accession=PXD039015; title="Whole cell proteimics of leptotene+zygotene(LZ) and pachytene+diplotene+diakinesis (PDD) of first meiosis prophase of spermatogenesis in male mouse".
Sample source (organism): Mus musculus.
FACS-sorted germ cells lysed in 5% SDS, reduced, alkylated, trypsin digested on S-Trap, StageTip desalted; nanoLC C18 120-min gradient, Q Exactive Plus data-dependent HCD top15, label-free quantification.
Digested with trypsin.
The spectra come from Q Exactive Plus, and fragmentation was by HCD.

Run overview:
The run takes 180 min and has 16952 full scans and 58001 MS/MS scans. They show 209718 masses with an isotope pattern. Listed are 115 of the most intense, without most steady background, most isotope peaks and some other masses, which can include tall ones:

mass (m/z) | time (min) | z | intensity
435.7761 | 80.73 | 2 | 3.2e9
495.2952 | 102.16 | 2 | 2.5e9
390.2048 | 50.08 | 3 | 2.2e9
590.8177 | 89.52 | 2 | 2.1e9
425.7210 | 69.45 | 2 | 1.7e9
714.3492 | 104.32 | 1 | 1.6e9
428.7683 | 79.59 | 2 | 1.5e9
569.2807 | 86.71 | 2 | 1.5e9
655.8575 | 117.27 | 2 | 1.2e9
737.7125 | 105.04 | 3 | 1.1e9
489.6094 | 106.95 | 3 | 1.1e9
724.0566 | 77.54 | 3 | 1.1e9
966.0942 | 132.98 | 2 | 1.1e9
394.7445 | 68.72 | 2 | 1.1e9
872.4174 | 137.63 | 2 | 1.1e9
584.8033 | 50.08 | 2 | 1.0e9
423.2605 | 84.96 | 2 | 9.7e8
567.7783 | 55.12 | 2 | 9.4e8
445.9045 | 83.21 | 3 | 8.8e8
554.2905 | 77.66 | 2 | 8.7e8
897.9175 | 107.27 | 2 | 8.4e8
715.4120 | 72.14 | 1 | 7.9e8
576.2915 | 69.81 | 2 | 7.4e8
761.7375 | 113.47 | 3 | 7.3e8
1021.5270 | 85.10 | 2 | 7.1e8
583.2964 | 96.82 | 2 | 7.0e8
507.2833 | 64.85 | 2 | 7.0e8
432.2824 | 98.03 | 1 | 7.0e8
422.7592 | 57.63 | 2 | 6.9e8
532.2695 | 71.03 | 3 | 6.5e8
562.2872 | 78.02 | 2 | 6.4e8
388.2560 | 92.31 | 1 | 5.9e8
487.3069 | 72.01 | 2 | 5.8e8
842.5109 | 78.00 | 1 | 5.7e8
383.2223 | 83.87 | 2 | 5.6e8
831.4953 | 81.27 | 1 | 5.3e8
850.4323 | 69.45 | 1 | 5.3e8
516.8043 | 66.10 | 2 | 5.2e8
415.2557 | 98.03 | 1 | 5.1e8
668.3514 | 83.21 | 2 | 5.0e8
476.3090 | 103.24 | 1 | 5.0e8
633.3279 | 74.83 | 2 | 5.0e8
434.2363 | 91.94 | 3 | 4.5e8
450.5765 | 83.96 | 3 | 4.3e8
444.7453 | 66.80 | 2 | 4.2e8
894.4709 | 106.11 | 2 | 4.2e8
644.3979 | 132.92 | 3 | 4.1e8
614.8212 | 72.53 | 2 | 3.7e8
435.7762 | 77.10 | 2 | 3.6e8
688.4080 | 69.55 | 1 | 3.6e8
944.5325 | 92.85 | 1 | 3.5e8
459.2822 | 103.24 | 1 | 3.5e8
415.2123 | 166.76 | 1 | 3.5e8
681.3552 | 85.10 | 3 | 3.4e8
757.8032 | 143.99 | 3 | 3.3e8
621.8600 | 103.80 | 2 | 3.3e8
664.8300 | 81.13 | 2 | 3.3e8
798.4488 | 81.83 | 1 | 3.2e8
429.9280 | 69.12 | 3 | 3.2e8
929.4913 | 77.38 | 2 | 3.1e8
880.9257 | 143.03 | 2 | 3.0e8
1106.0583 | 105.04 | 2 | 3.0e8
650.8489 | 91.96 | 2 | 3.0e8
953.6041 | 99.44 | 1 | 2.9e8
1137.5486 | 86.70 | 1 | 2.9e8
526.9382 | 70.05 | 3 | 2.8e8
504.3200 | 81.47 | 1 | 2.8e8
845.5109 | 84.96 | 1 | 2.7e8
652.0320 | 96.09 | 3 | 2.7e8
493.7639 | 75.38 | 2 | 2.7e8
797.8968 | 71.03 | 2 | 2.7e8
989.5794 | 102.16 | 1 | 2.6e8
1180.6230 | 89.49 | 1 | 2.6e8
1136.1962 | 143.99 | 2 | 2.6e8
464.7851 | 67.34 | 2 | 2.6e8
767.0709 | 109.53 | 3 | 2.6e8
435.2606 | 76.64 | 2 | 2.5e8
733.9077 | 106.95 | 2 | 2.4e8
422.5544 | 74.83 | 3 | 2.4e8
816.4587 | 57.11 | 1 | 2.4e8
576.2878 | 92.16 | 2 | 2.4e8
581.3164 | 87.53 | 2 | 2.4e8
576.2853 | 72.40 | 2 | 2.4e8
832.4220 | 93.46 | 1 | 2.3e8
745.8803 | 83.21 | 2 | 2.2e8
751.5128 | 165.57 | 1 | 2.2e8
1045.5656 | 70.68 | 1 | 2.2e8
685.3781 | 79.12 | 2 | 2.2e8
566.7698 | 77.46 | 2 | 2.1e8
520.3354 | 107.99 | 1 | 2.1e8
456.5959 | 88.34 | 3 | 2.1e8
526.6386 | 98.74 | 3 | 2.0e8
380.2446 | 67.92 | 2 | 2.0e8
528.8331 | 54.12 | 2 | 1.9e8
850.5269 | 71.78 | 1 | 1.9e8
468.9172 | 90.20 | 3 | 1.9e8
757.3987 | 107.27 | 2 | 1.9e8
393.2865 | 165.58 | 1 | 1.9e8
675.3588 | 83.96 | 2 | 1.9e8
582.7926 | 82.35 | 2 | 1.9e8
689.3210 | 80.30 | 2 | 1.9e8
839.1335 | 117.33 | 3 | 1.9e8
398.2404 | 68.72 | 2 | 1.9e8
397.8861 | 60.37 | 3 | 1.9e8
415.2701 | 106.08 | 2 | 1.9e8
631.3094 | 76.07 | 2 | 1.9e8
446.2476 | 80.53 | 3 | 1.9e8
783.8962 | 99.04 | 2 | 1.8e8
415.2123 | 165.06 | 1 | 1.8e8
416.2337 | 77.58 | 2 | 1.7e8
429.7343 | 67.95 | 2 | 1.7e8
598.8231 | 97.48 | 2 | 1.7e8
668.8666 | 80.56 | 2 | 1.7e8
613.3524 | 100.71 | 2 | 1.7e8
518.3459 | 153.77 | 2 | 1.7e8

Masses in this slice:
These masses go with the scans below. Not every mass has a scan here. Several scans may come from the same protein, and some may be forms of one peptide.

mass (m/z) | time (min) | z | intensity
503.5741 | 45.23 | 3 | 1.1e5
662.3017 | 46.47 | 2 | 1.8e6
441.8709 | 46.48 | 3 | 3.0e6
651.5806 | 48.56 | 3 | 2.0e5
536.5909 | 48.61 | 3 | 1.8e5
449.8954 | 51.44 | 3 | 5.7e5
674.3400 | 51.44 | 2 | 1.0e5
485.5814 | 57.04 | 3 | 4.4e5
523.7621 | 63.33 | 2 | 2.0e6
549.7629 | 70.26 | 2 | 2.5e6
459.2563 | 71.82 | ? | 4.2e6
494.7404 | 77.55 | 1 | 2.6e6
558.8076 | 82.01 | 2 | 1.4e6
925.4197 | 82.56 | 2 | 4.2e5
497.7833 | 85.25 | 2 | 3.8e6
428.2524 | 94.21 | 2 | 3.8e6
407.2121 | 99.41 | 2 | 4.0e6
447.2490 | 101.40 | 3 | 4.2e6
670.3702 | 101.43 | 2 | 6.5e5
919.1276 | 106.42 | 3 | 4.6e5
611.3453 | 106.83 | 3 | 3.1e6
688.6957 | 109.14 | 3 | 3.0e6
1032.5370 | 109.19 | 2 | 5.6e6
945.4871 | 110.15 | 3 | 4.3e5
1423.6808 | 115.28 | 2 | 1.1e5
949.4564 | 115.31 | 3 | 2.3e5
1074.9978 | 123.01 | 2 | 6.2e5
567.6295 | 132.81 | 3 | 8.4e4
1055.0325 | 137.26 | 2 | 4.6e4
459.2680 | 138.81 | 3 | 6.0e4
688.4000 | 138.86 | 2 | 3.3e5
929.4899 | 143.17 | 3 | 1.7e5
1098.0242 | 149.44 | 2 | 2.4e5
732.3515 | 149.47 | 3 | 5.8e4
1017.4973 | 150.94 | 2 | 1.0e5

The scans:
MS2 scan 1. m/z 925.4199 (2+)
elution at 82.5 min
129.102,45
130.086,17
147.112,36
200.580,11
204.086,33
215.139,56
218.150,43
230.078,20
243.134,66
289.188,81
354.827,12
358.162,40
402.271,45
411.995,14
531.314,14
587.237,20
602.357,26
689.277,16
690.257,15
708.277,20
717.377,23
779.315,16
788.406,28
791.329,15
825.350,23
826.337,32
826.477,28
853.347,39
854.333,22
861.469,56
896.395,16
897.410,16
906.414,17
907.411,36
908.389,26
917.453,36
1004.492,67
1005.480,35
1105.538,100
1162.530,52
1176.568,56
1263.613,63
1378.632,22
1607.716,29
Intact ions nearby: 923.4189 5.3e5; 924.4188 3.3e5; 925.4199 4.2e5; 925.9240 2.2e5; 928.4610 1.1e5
Fragment assignments: y1-H2O (129.10) | y1-NH3 (130.09) | y1 (147.11) | a2 (215.14) | y2 (218.15) | internal DN (230.08) | b2 (243.13) | y3 (289.19) | b3 (358.16) | y4 (402.27) | y5 (531.31) | b5 (587.24) | y6 (602.36) | y7 (717.38) | y8 (788.41) | y9 (917.45) | y10 (1004.49) | y11 (1105.54) | y12 (1176.57) | y13 (1263.61) | y14 (1378.63) | y16 (1607.72)
Proposed peptide: LEDNDSATSEADAEIAAK, very high

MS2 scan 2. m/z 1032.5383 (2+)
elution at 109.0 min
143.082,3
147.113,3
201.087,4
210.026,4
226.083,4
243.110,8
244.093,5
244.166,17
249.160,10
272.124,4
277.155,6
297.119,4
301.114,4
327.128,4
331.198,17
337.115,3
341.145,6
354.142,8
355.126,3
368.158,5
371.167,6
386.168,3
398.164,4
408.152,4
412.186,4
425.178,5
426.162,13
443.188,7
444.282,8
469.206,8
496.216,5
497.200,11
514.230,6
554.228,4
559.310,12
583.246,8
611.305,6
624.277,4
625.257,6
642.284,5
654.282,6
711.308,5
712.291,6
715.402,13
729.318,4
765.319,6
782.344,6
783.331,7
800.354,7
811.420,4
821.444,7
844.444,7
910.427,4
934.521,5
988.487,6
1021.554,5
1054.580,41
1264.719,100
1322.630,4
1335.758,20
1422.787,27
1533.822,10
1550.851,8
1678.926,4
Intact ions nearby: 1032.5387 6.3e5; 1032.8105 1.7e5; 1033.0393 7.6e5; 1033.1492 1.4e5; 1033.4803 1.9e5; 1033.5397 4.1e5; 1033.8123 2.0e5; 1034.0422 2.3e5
Fragment assignments: b2 (143.08) | y1 (147.11) | internal AE (201.09) | internal EN-H2O (226.08) | internal NGA (243.11) | internal EN (244.09) | y2 (244.17) | b3 (272.12) | internal ENG (301.11) | y3 (331.20) | b4-H2O (368.16) | internal NGAQ (371.17) | b4 (386.17) | b5-H2O (425.18) | b5-NH3 (426.16) | b5 (443.19) | y4 (444.28) | b6-H2O (496.22) | b6-NH3 (497.20) | b6 (514.23) | y5 (559.31) | internal PLEGVD (611.31) | b7-H2O (624.28) | b7-NH3 (625.26) | b7 (642.28) | b8-H2O (711.31) | b8-NH3 (712.29) | y7 (715.40) | b8 (729.32) | b9-H2O (782.34) | b9-NH3 (783.33) | b9 (800.35) | y8 (844.44) | y10 (1054.58) | y12 (1264.72) | y13 (1335.76) | y14 (1422.79) | y15-NH3 (1533.82) | y15 (1550.85)
Proposed peptide: AAENGAQSAPLPLEGVDISPK, very high

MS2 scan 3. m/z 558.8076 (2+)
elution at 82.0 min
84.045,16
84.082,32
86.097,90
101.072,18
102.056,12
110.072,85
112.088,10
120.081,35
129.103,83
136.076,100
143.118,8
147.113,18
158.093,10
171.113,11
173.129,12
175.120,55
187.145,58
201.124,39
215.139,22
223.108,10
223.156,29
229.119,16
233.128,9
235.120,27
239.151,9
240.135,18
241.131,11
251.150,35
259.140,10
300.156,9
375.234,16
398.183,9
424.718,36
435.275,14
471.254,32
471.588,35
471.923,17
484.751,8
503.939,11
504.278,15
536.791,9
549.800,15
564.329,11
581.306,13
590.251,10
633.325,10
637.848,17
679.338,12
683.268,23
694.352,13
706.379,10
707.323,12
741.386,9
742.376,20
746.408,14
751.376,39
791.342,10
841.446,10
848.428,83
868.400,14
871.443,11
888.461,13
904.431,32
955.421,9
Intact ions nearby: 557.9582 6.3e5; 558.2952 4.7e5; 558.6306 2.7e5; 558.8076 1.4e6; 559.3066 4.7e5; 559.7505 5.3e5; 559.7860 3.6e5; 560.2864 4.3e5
Fragment assignments: immonium E-H2O (84.05) | immonium L/I (86.10) | immonium E (102.06) | immonium R-NH3 (112.09) | y1-NH3 (158.09) | y1 (175.12) | y2-NH3 (259.14) | y3 (375.23) | y4 (504.28) | prec-H2O(2+) (549.80) | y5 (633.33) | b6 (742.38) | y6 (746.41) | b7 (841.45)
Proposed peptide: [Acetyl]-ATRLEEVTR, very high

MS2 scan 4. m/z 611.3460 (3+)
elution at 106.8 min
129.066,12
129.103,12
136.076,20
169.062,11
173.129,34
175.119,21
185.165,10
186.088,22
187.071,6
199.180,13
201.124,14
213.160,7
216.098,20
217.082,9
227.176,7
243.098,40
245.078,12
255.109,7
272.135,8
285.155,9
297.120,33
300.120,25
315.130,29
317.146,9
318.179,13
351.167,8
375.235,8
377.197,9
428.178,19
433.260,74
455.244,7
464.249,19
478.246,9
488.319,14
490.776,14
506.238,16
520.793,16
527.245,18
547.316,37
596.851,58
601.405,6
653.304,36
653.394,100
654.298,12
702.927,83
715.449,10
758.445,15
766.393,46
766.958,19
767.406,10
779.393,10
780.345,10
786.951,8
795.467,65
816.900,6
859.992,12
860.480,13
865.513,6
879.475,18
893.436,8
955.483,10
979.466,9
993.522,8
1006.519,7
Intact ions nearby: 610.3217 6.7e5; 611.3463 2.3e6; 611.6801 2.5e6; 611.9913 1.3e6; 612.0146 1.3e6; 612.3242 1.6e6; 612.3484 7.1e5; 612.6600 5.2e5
Fragment assignments: internal EG-H2O (169.06) | y1 (175.12) | internal VL-CO (185.17) | internal GQ (186.09) | internal EG (187.07) | internal LL-CO (199.18) | internal VL (213.16) | internal LL (227.18) | b2 (243.10) | internal GQV (285.16) | internal EGQ-H2O (297.12) | b3 (300.12) | internal EGQ (315.13) | b4 (428.18) | y8(2+) (433.26) | y9(2+) (490.78) | b5 (527.25) | y10(2+) (547.32) | y11(2+) (596.85) | y12(2+) (653.39) | y13(2+) (702.93) | y14-NH3(2+) (758.45) | y14(2+) (766.96) | y15-NH3(2+) (786.95) | y15(2+) (795.47) | y16(2+) (859.99) | y8 (865.51) | b10-H2O (1006.52)
Proposed peptide: [Acetyl]-AEGQVLVLDGRGHLLGR, very high

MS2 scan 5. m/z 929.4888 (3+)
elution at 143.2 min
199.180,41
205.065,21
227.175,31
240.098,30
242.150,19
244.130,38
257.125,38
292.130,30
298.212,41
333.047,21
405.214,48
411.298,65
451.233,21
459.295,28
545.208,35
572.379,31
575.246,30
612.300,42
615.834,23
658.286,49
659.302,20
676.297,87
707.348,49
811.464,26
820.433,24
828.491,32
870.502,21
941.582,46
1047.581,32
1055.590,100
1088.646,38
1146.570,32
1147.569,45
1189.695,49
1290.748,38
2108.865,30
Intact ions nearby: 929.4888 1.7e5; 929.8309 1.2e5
Fragment assignments: internal M[Oxidation]G (205.07) | internal QL (242.15) | internal QQ (257.13) | internal PPQQ (451.23) | y4 (459.30) | y5 (572.38) | b6 (575.25) | b7-CH4SO (612.30) | b7-H2O (658.29) | b7 (676.30) | internal PPQQQQ (707.35) | y7-NH3 (811.46) | y7 (828.49) | y8 (941.58) | y18(2+) (1055.59) | y9 (1088.65) | y10 (1189.70) | y11 (1290.75)
Proposed peptide: AAM[Oxidation]GDLTPPQQQQLTTFLQQLQALK picked at isotope +1, moderate

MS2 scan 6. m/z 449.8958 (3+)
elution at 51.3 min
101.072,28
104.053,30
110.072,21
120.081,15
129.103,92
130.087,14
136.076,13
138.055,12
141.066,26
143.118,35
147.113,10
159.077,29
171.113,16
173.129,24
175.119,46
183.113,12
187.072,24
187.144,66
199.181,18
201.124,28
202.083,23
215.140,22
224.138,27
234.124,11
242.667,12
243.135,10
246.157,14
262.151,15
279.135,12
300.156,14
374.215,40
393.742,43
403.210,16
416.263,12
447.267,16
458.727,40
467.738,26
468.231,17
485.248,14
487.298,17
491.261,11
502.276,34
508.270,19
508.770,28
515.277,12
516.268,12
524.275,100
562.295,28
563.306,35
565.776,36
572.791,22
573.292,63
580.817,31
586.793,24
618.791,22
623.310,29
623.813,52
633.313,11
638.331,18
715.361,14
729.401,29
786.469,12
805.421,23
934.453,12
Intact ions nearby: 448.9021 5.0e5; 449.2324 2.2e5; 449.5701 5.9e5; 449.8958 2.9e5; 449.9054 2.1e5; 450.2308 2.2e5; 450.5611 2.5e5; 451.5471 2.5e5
Fragment assignments: immonium Q (101.07) | immonium M (104.05) | y1 (175.12) | a2 (187.14) | b2 (215.14) | y2 (246.16) | y3 (374.22) | y4-NH3 (485.25) | y4 (502.28) | y10(2+) (623.81) | y5 (633.31) | b6 (715.36)
Proposed peptide: TLKEENMQQAR, very high

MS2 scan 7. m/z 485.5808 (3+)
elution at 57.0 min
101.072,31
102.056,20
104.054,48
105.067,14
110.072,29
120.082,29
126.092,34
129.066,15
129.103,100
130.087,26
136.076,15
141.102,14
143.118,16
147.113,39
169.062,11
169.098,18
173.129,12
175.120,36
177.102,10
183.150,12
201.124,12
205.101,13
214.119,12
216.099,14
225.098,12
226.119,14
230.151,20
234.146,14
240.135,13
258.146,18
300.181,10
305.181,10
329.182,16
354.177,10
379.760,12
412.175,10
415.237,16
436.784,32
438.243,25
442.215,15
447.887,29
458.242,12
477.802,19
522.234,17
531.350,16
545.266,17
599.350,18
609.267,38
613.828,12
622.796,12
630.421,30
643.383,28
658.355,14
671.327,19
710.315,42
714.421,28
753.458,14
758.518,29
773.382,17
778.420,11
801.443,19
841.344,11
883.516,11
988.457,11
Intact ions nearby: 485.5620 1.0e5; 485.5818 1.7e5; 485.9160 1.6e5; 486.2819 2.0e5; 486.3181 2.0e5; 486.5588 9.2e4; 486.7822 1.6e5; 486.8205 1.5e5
Fragment assignments: immonium Q (101.07) | immonium H (110.07) | y1-H2O (129.10) | y1-NH3 (130.09) | y1 (147.11) | a2 (183.15) | y2 (234.15) | y13(3+) (447.89) | y4 (458.24) | y5 (545.27) | y12(2+) (622.80) | y6 (658.36) | y13(2+) (671.33) | y7 (773.38)
Proposed peptide: IPAGQNTDLSHSSK, very high
Probably co-isolated: VNKVIIGTK/2 at m/z 486.32, with b2 (214.12) | y3 (305.18) | y5 (531.35) | y6 (630.42) | y7 (758.52)

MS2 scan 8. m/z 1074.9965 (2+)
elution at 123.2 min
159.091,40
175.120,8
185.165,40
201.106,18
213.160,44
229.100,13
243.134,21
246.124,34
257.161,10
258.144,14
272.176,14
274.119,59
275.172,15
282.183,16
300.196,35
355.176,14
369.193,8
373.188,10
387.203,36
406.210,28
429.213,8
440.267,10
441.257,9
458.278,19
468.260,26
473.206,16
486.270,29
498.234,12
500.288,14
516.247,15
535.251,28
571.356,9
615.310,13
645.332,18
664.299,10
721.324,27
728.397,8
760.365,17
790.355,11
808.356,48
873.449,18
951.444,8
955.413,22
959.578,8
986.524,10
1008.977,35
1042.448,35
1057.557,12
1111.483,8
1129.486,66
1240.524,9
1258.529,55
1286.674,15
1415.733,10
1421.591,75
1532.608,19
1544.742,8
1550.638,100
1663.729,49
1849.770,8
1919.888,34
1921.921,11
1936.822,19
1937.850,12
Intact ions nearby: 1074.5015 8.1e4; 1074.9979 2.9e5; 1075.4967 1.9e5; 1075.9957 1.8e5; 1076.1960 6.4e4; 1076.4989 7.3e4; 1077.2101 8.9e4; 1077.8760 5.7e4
Fragment assignments: immonium W (159.09) | a2 (185.17) | b2 (213.16) | internal LE (243.13) | internal SW-CO (246.12) | y2-H2O (257.16) | y2-NH3 (258.14) | internal SW (274.12) | y2 (275.17) | b3-H2O (282.18) | b3 (300.20) | internal VSW-H2O (355.18) | internal SWL-H2O (369.19) | internal VSW (373.19) | internal SWL (387.20) | y3 (406.21) | internal WLE (429.21) | a4 (458.28) | b4-H2O (468.26) | b4 (486.27) | internal SWLE (516.25) | y4 (535.25) | y5 (664.30) | y6 (721.32) | b6 (728.40) | y7-H2O (790.36) | y7 (808.36) | b7-H2O (873.45) | y8 (955.41) | y9 (1042.45) | y10-H2O (1111.48) | y10 (1129.49) | y11-H2O (1240.52) | y11 (1258.53) | y12 (1421.59) | y13-H2O (1532.61) | y13 (1550.64) | y14 (1663.73) | y15 (1849.77) | y16 (1936.82)
Proposed peptide: IVSWLEYESSFSGEEMQK, very high

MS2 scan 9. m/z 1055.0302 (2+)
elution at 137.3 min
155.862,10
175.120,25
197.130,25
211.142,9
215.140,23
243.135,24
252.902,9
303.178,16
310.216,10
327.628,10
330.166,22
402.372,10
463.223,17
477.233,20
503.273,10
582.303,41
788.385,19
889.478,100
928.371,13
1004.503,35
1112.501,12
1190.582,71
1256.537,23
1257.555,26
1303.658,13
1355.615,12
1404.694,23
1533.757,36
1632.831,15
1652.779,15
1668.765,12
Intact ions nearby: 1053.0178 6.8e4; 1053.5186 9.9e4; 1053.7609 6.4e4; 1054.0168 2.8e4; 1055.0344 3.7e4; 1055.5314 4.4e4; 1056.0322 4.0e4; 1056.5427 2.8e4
Fragment assignments: y1 (175.12) | b2-H2O (197.13) | internal PL (211.14) | b2 (215.14) | b3 (330.17) | internal TDFV (463.22) | b4 (477.23) | b7-H2O (788.39) | y8 (889.48) | y9 (1004.50) | y10 (1190.58) | y11 (1303.66) | y12 (1404.69) | y13 (1533.76) | y14 (1632.83)
Proposed peptide: LTDFVETIWDPLSTSQTR, very high

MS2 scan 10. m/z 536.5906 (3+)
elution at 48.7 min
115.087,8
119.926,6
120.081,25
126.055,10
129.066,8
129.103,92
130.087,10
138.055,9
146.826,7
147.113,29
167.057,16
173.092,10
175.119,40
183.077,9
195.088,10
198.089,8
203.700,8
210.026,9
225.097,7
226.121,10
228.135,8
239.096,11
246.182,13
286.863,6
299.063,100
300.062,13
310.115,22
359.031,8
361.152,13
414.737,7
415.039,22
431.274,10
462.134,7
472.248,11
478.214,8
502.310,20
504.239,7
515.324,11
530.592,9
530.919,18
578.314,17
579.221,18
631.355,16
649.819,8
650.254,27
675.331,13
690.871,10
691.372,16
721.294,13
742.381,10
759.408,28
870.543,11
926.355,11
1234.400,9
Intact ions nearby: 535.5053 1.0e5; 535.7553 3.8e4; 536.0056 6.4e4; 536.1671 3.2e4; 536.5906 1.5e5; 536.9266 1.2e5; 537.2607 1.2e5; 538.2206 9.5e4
Fragment assignments: y1 (175.12) | b2 (195.09) | b3 (310.12) | b8(2+) (361.15) | y3 (431.27) | y4 (502.31) | prec-H2O(3+) (530.59) | prec-NH3(3+) (530.92) | b6 (579.22) | y5 (631.36) | y12(2+) (649.82) | b7 (650.25) | b8 (721.29) | y6-NH3 (742.38) | y6 (759.41)
Proposed peptide: HGDPGDAAQQEAKQR, very high

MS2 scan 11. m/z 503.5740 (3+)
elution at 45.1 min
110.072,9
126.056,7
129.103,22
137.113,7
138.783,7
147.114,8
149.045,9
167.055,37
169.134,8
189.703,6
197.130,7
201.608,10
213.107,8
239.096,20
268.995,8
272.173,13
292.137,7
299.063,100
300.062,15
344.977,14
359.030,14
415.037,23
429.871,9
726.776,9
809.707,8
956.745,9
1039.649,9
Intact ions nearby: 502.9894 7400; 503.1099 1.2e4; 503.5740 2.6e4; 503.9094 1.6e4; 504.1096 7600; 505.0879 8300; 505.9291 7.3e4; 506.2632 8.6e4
Fragment assignments: no ion series assigned
Proposed peptide: no reliable match

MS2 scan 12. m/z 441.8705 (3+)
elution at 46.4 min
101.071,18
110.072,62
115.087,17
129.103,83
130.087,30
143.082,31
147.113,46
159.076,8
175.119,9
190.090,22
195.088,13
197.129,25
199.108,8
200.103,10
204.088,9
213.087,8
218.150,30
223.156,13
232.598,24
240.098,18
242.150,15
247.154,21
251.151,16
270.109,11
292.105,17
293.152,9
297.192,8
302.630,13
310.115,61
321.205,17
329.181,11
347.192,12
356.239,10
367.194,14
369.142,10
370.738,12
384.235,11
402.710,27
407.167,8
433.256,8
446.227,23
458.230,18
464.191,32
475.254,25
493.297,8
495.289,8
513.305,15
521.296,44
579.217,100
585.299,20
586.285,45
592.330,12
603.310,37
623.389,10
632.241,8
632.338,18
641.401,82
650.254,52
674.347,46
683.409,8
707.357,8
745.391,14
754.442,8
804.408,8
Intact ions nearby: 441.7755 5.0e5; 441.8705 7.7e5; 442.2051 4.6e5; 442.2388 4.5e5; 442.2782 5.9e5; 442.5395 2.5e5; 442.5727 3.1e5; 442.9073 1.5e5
Relative to scan 10, this peptide measures about 284.16 Da lighter. Shared peaks include scan 10's b2, b3, b6 and b7. Moved by the same mass: scan 10's y3 to 147.11 (y1 here), y4 to 218.15 (y2 here), y5 to 347.19 (y3 here), y6 to 475.25 (y4 here).
Fragment assignments: immonium Q (101.07) | immonium H (110.07) | internal AA-CO (115.09) | y1-H2O (129.10) | y1-NH3 (130.09) | internal AA (143.08) | y1 (147.11) | b2 (195.09) | internal AQ (200.10) | b4(2+) (204.09) | internal DP (213.09) | y2 (218.15) | b5(2+) (232.60) | internal GDP (270.11) | b3-H2O (292.11) | y5-H2O(2+) (293.15) | b3 (310.12) | y3-H2O (329.18) | y3 (347.19) | b4 (407.17) | y4-NH3 (458.23) | b5 (464.19) | y4 (475.25) | b6 (579.22) | y5-H2O (585.30) | y5-NH3 (586.29) | y5 (603.31) | b7-H2O (632.24) | b7 (650.25) | y6 (674.35) | y7 (745.39)
Proposed peptide: HGDPGDAAQQEAK, very high

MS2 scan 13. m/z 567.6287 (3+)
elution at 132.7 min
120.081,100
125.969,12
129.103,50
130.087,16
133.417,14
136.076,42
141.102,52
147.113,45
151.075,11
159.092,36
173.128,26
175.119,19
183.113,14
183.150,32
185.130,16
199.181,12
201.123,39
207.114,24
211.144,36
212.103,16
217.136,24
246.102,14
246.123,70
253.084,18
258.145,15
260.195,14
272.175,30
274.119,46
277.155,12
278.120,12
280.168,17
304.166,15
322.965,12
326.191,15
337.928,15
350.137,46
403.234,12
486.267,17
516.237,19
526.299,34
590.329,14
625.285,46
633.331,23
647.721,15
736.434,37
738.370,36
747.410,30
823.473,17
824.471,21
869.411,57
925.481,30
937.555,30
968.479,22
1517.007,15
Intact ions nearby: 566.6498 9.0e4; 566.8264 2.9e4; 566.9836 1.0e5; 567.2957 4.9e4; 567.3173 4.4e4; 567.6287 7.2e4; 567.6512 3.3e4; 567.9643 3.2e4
Fragment assignments: no ion series assigned
Proposed peptide: unidentified

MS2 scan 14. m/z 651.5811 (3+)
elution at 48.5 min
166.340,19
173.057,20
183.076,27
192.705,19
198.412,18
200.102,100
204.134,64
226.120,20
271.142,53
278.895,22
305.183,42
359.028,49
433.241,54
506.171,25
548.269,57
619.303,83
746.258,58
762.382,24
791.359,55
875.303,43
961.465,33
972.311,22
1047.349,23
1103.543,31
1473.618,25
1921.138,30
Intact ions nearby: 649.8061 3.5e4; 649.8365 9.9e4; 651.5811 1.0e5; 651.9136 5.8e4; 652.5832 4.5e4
Fragment assignments: internal DG (173.06) | y2 (204.13) | y3 (305.18) | y5 (433.24) | y6 (548.27) | y7 (619.30) | b6 (746.26) | y9 (791.36) | b7 (875.30) | b8-H2O (972.31) | b9 (1047.35)
Proposed peptide: ERDDDDEDGDGDADGATGK, very high

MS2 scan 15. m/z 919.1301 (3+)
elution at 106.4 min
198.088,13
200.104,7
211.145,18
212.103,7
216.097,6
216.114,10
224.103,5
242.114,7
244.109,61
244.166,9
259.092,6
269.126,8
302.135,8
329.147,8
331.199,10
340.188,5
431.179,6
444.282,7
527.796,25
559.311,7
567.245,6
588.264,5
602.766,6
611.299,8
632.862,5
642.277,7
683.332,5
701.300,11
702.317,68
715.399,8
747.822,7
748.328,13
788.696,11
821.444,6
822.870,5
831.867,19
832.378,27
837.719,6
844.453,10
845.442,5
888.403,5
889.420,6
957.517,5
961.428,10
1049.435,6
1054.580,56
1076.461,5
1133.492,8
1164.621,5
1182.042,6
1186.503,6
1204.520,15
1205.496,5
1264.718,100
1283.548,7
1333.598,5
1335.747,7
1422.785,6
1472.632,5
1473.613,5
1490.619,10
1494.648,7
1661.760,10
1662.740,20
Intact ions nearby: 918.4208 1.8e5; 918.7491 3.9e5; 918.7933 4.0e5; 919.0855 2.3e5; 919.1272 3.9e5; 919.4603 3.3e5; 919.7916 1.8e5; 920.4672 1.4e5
Fragment assignments: internal QS-H2O (198.09) | internal AQ (200.10) | internal PL (211.15) | internal QS (216.10) | y2 (244.17) | internal EE (259.09) | b3 (302.14) | y3 (331.20) | internal PLE (340.19) | b4 (431.18) | y4 (444.28) | y10(2+) (527.80) | y5 (559.31) | b11(2+) (567.25) | b12(2+) (602.77) | y12(2+) (632.86) | b14-H2O(2+) (701.30) | y7 (715.40) | b8 (832.38) | y8 (844.45) | y9 (957.52) | b9 (961.43) | y10 (1054.58) | b10 (1076.46) | b11 (1133.49) | b12-H2O (1186.50) | b12 (1204.52) | y12 (1264.72) | y13 (1335.75) | y14 (1422.79) | b15-H2O (1472.63) | b15-NH3 (1473.61)
Proposed peptide: TAEEMKAAEN[Deamidated]GAQSAPLPLEGVDISPK picked at isotope +1, high

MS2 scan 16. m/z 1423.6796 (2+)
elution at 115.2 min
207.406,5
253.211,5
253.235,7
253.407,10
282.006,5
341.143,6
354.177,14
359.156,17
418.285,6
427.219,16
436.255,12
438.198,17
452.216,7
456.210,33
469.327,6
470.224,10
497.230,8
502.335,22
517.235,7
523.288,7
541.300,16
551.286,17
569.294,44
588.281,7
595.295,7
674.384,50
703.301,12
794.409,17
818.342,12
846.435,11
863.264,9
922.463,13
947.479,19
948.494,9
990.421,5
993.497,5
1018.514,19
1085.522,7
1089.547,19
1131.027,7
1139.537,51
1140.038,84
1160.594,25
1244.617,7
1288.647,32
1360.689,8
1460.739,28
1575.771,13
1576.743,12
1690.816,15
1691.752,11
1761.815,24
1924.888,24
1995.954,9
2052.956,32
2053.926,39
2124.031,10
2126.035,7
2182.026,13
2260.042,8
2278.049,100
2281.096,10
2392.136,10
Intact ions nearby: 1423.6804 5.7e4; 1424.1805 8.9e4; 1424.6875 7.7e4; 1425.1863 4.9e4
Fragment assignments: b4-H2O (341.14) | internal PGAGA (354.18) | b4 (359.16) | internal PIPGA (436.26) | b5-H2O (438.20) | b5 (456.21) | y4 (502.34) | a6 (541.30) | b6-H2O (551.29) | b6 (569.29) | y6 (674.38) | b9 (794.41) | y8 (846.44) | b11 (922.46) | y9 (947.48) | y10 (1018.51) | b12 (1085.52) | y11 (1089.55) | y25-NH3(2+) (1131.03) | y25(2+) (1139.54) | y25(2+) M+1 (1140.04) | y12 (1160.59) | y27(2+) (1244.62) | y14 (1288.65) | y16 (1460.74) | y17 (1575.77) | y18 (1690.82) | y19 (1761.82) | y20 (1924.89) | y21 (1995.95) | y22 (2052.96) | y25-H2O (2260.04) | y25 (2278.05)
Proposed peptide: VGDSPIPGAGAYADDTAGAAAATGDGDTLLR, very high

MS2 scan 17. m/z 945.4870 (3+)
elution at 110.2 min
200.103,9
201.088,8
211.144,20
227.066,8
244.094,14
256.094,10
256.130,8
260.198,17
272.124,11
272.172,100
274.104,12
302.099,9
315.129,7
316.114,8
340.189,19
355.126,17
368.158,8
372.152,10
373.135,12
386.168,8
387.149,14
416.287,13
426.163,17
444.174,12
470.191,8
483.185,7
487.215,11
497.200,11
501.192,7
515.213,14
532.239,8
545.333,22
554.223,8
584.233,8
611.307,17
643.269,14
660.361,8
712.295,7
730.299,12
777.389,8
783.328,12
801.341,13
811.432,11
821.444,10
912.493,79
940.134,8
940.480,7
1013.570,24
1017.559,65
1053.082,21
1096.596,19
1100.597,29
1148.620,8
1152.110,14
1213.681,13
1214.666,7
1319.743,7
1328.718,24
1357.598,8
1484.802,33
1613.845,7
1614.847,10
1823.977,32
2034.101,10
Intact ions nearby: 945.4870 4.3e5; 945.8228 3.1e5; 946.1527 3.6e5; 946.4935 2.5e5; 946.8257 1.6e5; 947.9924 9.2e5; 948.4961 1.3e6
Fragment assignments: internal AQ (200.10) | internal AE (201.09) | internal PL (211.14) | internal QD (244.09) | internal SAP (256.13) | y2 (260.20) | b3 (272.12) | internal EN[Deamidated]G (302.10) | internal AEN[Deamidated] (316.11) | internal PLE (340.19) | internal QDE-H2O (355.13) | internal N[Deamidated]GAQ (372.15) | internal QDE (373.14) | b4 (387.15) | y4 (416.29) | b5-H2O (426.16) | b5 (444.17) | a6 (487.22) | b6-H2O (497.20) | b6 (515.21) | y5 (545.33) | internal PLEGVD (611.31) | b7 (643.27) | y6 (660.36) | b8-H2O (712.30) | b8 (730.30) | b9-H2O (783.33) | b9 (801.34) | y17(2+) (912.49) | y9 (1013.57) | y19(2+) (1017.56) | y20(2+) (1053.08) | y21(2+) (1096.60) | y10 (1100.60) | y22-NH3(2+) (1152.11) | y11 (1213.68) | y12 (1328.72) | y14 (1484.80) | y15 (1613.85) | y15 M+1 (1614.85) | y17 (1823.98) | y19 (2034.10)
Proposed peptide: AAEN[Deamidated]GAQSAPLPLEGVDISPKQDEGVLK, high

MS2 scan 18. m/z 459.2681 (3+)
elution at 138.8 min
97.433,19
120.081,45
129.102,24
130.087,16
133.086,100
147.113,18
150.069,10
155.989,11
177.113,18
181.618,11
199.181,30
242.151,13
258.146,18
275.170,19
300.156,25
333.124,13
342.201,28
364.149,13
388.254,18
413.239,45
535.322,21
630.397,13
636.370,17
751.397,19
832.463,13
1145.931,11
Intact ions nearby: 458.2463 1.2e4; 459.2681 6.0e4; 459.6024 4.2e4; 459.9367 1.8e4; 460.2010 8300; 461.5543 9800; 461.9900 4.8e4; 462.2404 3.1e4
Fragment assignments: immonium F (120.08) | y1-H2O (129.10) | y1-NH3 (130.09) | y1 (147.11) | a2 (199.18) | internal LQ (242.15) | y2-NH3 (258.15) | y2 (275.17) | internal LDA (300.16) | b3 (342.20) | internal DTF (364.15) | y3 (388.25) | b4 (413.24) | y4 (535.32) | y5 (636.37) | y6 (751.40)
Proposed peptide: LLDAIVDTFLQK, very high

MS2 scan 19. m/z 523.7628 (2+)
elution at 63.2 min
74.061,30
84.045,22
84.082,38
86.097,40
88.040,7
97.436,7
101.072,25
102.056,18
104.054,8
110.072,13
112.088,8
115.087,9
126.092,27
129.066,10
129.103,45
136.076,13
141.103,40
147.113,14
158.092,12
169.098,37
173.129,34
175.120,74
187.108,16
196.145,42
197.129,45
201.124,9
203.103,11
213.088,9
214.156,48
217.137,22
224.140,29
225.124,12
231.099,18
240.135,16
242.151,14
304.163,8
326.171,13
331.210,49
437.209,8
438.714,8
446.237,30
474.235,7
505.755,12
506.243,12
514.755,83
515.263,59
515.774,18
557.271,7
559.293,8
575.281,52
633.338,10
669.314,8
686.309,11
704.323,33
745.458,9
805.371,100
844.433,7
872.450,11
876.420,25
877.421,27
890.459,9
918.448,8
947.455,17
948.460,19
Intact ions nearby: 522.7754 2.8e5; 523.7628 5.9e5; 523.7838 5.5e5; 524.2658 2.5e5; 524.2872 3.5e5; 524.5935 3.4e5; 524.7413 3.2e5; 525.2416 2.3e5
Fragment assignments: immonium T (74.06) | immonium E-H2O (84.05) | immonium L/I (86.10) | immonium D (88.04) | a1 (101.07) | immonium E (102.06) | immonium R-NH3 (112.09) | y1-NH3 (158.09) | y1 (175.12) | internal TE-CO (203.10) | internal TE-H2O (213.09) | a2 (214.16) | b2-H2O (224.14) | b2-NH3 (225.12) | internal TE (231.10) | b2 (242.15) | b3-NH3 (326.17) | y3 (331.21) | y4 (446.24) | prec-H2O(2+) (514.76) | y5-H2O (557.27) | y5 (575.28) | y6-H2O (686.31) | y6 (704.32) | y7 (805.37) | y8 (918.45)
Proposed peptide: QLTEEDGVR, very high

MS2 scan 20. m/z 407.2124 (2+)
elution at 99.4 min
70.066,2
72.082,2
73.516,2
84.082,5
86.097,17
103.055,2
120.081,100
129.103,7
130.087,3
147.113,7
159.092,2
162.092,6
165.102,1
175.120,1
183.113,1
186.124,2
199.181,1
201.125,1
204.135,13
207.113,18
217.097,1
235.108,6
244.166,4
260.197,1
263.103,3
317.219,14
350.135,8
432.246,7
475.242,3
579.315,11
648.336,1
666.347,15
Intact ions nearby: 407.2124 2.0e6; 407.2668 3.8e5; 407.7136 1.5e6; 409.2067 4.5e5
Fragment assignments: immonium K-NH3 (84.08) | immonium L/I (86.10) | immonium F (120.08) | y1-H2O (129.10) | y1-NH3 (130.09) | y1 (147.11) | y2-H2O (186.12) | y2 (204.14) | a2 (207.11) | b2-H2O (217.10) | b2 (235.11) | internal FD (263.10) | y3 (317.22) | internal SFD (350.14) | y4 (432.25) | y5 (579.32) | y6-H2O (648.34) | y6 (666.35)
Proposed peptide: FSFDLGK, very high

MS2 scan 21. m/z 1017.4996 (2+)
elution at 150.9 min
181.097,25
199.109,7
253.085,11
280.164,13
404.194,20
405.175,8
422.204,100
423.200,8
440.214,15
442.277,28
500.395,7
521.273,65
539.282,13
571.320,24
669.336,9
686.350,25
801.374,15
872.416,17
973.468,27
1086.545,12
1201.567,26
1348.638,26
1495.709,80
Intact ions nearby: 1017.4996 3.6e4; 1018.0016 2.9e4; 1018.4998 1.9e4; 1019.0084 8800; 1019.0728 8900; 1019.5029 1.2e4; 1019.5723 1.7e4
Fragment assignments: internal PT-H2O (181.10) | internal PT (199.11) | b4-H2O (422.20) | b4 (440.21) | y4 (442.28) | b5-H2O (521.27) | b5 (539.28) | y5 (571.32) | b6 (686.35) | y7 (801.37) | y8 (872.42) | y9 (973.47) | y10 (1086.55) | y11 (1201.57) | b12 (1348.64) | y13 (1495.71)
Proposed peptide: [Formyl]-VNPTVFFDITADDEPLGR, high

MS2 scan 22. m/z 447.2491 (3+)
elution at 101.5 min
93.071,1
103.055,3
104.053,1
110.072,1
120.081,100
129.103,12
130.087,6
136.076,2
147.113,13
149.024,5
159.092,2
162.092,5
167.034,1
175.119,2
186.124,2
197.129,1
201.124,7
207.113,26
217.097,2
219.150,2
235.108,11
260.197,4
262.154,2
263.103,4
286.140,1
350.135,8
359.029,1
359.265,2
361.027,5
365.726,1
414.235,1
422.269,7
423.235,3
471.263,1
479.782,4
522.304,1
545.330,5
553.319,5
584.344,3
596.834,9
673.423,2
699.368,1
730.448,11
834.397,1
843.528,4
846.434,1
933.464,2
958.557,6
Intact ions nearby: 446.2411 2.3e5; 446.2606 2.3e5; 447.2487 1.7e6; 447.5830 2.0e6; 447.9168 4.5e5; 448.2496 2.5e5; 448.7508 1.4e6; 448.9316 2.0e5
Against scan 20, this peptide measures about 526.32 Da heavier. The peaks in common include scan 20's b2 and y1. Moved by the same mass: scan 20's y2 to 730.45 (y7 here), y3 to 843.53 (y8 here), y4 to 958.56 (y9 here).
Fragment assignments: immonium F (120.08) | y1-H2O (129.10) | y1-NH3 (130.09) | y1 (147.11) | internal GK (186.12) | a2 (207.11) | b2-H2O (217.10) | b2 (235.11) | y2 (260.20) | internal FD (263.10) | internal DLG (286.14) | internal SFD (350.14) | y3 (359.27) | y7(2+) (365.73) | internal DLGK (414.24) | y8(2+) (422.27) | y9(2+) (479.78) | y5 (545.33) | y10(2+) (553.32) | y11(2+) (596.83) | y6 (673.42) | y7 (730.45) | y8 (843.53) | y9 (958.56)
Proposed peptide: FSFDLGKGEVIK, very high

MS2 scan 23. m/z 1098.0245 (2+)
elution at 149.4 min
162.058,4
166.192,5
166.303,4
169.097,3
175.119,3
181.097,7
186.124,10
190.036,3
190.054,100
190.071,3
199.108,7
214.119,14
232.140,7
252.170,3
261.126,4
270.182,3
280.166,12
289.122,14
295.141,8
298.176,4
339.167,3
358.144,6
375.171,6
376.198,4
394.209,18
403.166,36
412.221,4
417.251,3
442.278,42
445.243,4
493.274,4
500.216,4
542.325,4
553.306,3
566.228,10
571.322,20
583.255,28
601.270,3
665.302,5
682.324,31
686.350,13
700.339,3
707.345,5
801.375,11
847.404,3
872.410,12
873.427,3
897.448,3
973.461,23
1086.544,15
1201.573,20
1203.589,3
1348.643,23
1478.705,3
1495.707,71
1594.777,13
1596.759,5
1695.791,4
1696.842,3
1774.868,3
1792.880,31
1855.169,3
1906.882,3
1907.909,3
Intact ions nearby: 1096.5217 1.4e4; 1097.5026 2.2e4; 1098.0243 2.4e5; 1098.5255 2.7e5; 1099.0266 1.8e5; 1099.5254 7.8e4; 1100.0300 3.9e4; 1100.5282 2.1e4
Compared with scan 21, this peptide measures about 161.05 Da heavier. Shared peaks include scan 21's y4, y5, y7, y8, y9, y10, y11 and y13. Shifted by that mass: that scan's b4 to 601.27 (b5 here), b5 to 700.34 (b6 here), b6 to 847.40 (b7 here).
Fragment assignments: a1 (162.06) | y1 (175.12) | internal PT-H2O (181.10) | internal VN-CO (186.12) | b1 (190.05) | internal PT (199.11) | internal VN (214.12) | y2 (232.14) | a2 (261.13) | internal PTV-H2O (280.17) | b2 (289.12) | internal PTV (298.18) | b3-CH4SO (339.17) | a3 (375.17) | b3 (403.17) | internal VNPT (412.22) | y4 (442.28) | internal PTVF (445.24) | b4 (500.22) | y5-H2O (553.31) | y5 (571.32) | b5-H2O (583.26) | b5 (601.27) | b6-H2O (682.32) | y6 (686.35) | b6 (700.34) | internal PTVFFD (707.35) | y7 (801.38) | b7 (847.40) | y8 (872.41) | y9 (973.46) | y10 (1086.54) | y11 (1201.57) | y12 (1348.64) | y13 (1495.71) | y14 (1594.78) | y16-H2O (1774.87) | y16 (1792.88)
Proposed peptide: [Acetyl]-M[Oxidation]VNPTVFFDITADDEPLGR, very high

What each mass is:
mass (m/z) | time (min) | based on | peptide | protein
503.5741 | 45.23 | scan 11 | unlabelled | -
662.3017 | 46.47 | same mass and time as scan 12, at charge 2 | HGDPGDAAQQEAK | Pdcd5
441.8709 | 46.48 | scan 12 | HGDPGDAAQQEAK | Pdcd5
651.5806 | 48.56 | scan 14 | ERDDDDEDGDGDADGATGK | Metap2
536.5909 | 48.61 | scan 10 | HGDPGDAAQQEAKQR | Pdcd5
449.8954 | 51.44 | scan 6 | TLKEENMQQAR | Txlng
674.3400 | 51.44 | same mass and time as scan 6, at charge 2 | TLKEENMQQAR | Txlng
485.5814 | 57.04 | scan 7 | IPAGQNTDLSHSSK | Gcfc2
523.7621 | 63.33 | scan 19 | QLTEEDGVR | Acaca
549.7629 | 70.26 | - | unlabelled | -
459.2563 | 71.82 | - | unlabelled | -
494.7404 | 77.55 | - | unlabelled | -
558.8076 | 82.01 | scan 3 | [Acetyl]-ATRLEEVTR | Txlng
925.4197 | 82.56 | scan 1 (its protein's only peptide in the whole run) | LEDNDSATSEADAEIAAK | Cep41 (rests on one peptide)
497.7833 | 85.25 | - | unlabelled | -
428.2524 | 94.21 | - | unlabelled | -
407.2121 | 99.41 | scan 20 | FSFDLGK | Fkbp4
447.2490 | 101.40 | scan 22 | FSFDLGKGEVIK | Fkbp4
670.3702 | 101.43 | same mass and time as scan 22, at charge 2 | FSFDLGKGEVIK | Fkbp4
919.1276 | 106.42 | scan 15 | TAEEMKAAEN[Deamidated]GAQSAPLPLEGVDISPK picked at isotope +1 | Fkbp4
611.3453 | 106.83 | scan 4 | [Acetyl]-AEGQVLVLDGRGHLLGR | Rpl13a
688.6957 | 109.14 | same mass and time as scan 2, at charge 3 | AAENGAQSAPLPLEGVDISPK | Fkbp4
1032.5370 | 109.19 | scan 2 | AAENGAQSAPLPLEGVDISPK | Fkbp4
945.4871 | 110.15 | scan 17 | AAEN[Deamidated]GAQSAPLPLEGVDISPKQDEGVLK | Fkbp4
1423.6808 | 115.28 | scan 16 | VGDSPIPGAGAYADDTAGAAAATGDGDTLLR | Aga
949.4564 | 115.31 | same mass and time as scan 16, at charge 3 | VGDSPIPGAGAYADDTAGAAAATGDGDTLLR | Aga
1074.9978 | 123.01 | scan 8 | IVSWLEYESSFSGEEMQK | Fkbp4
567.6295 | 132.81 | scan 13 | unlabelled | -
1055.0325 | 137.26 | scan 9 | LTDFVETIWDPLSTSQTR | Gcfc2
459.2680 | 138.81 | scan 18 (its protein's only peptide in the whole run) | LLDAIVDTFLQK | Pmf1 (rests on one peptide)
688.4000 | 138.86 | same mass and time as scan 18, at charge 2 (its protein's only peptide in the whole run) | LLDAIVDTFLQK | Pmf1 (rests on one peptide)
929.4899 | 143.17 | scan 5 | AAM[Oxidation]GDLTPPQQQQLTTFLQQLQALK picked at isotope +1 (uncertain) | Gigyf1, if the peptide is right
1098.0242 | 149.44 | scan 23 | [Acetyl]-M[Oxidation]VNPTVFFDITADDEPLGR | Ppia
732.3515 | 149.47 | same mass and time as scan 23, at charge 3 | [Acetyl]-M[Oxidation]VNPTVFFDITADDEPLGR | Ppia
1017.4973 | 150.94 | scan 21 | [Formyl]-VNPTVFFDITADDEPLGR | Ppia

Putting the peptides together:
- Scans 2, 8, 15, 17, 20 and 22: 6 peptides of Peptidyl-prolyl cis-trans isomerase FKBP4 (Fkbp4, P30416). These scans cover residues 2-35, 77-88 and 296-313 of its 458 residues.
- Scans 3 and 6: 2 peptides of Gamma-taxilin (Txlng, Q8BHN1). These scans cover residues 2-10 and 221-231 of its 524 residues.
- Scans 7 and 9: 2 peptides of Intron Large complex component GCFC2 (Gcfc2, Q8BKT3). These scans cover residues 226-239 and 551-568 of its 769 residues.
- Scans 10 and 12: 2 peptides of Programmed cell death protein 5 (Pdcd5, P56812). These scans cover residues 21-35 of its 126 residues.
- Scans 21 and 23: 2 peptides of Peptidyl-prolyl cis-trans isomerase A (Ppia, P17742). These scans cover residues 1-19 of its 164 residues.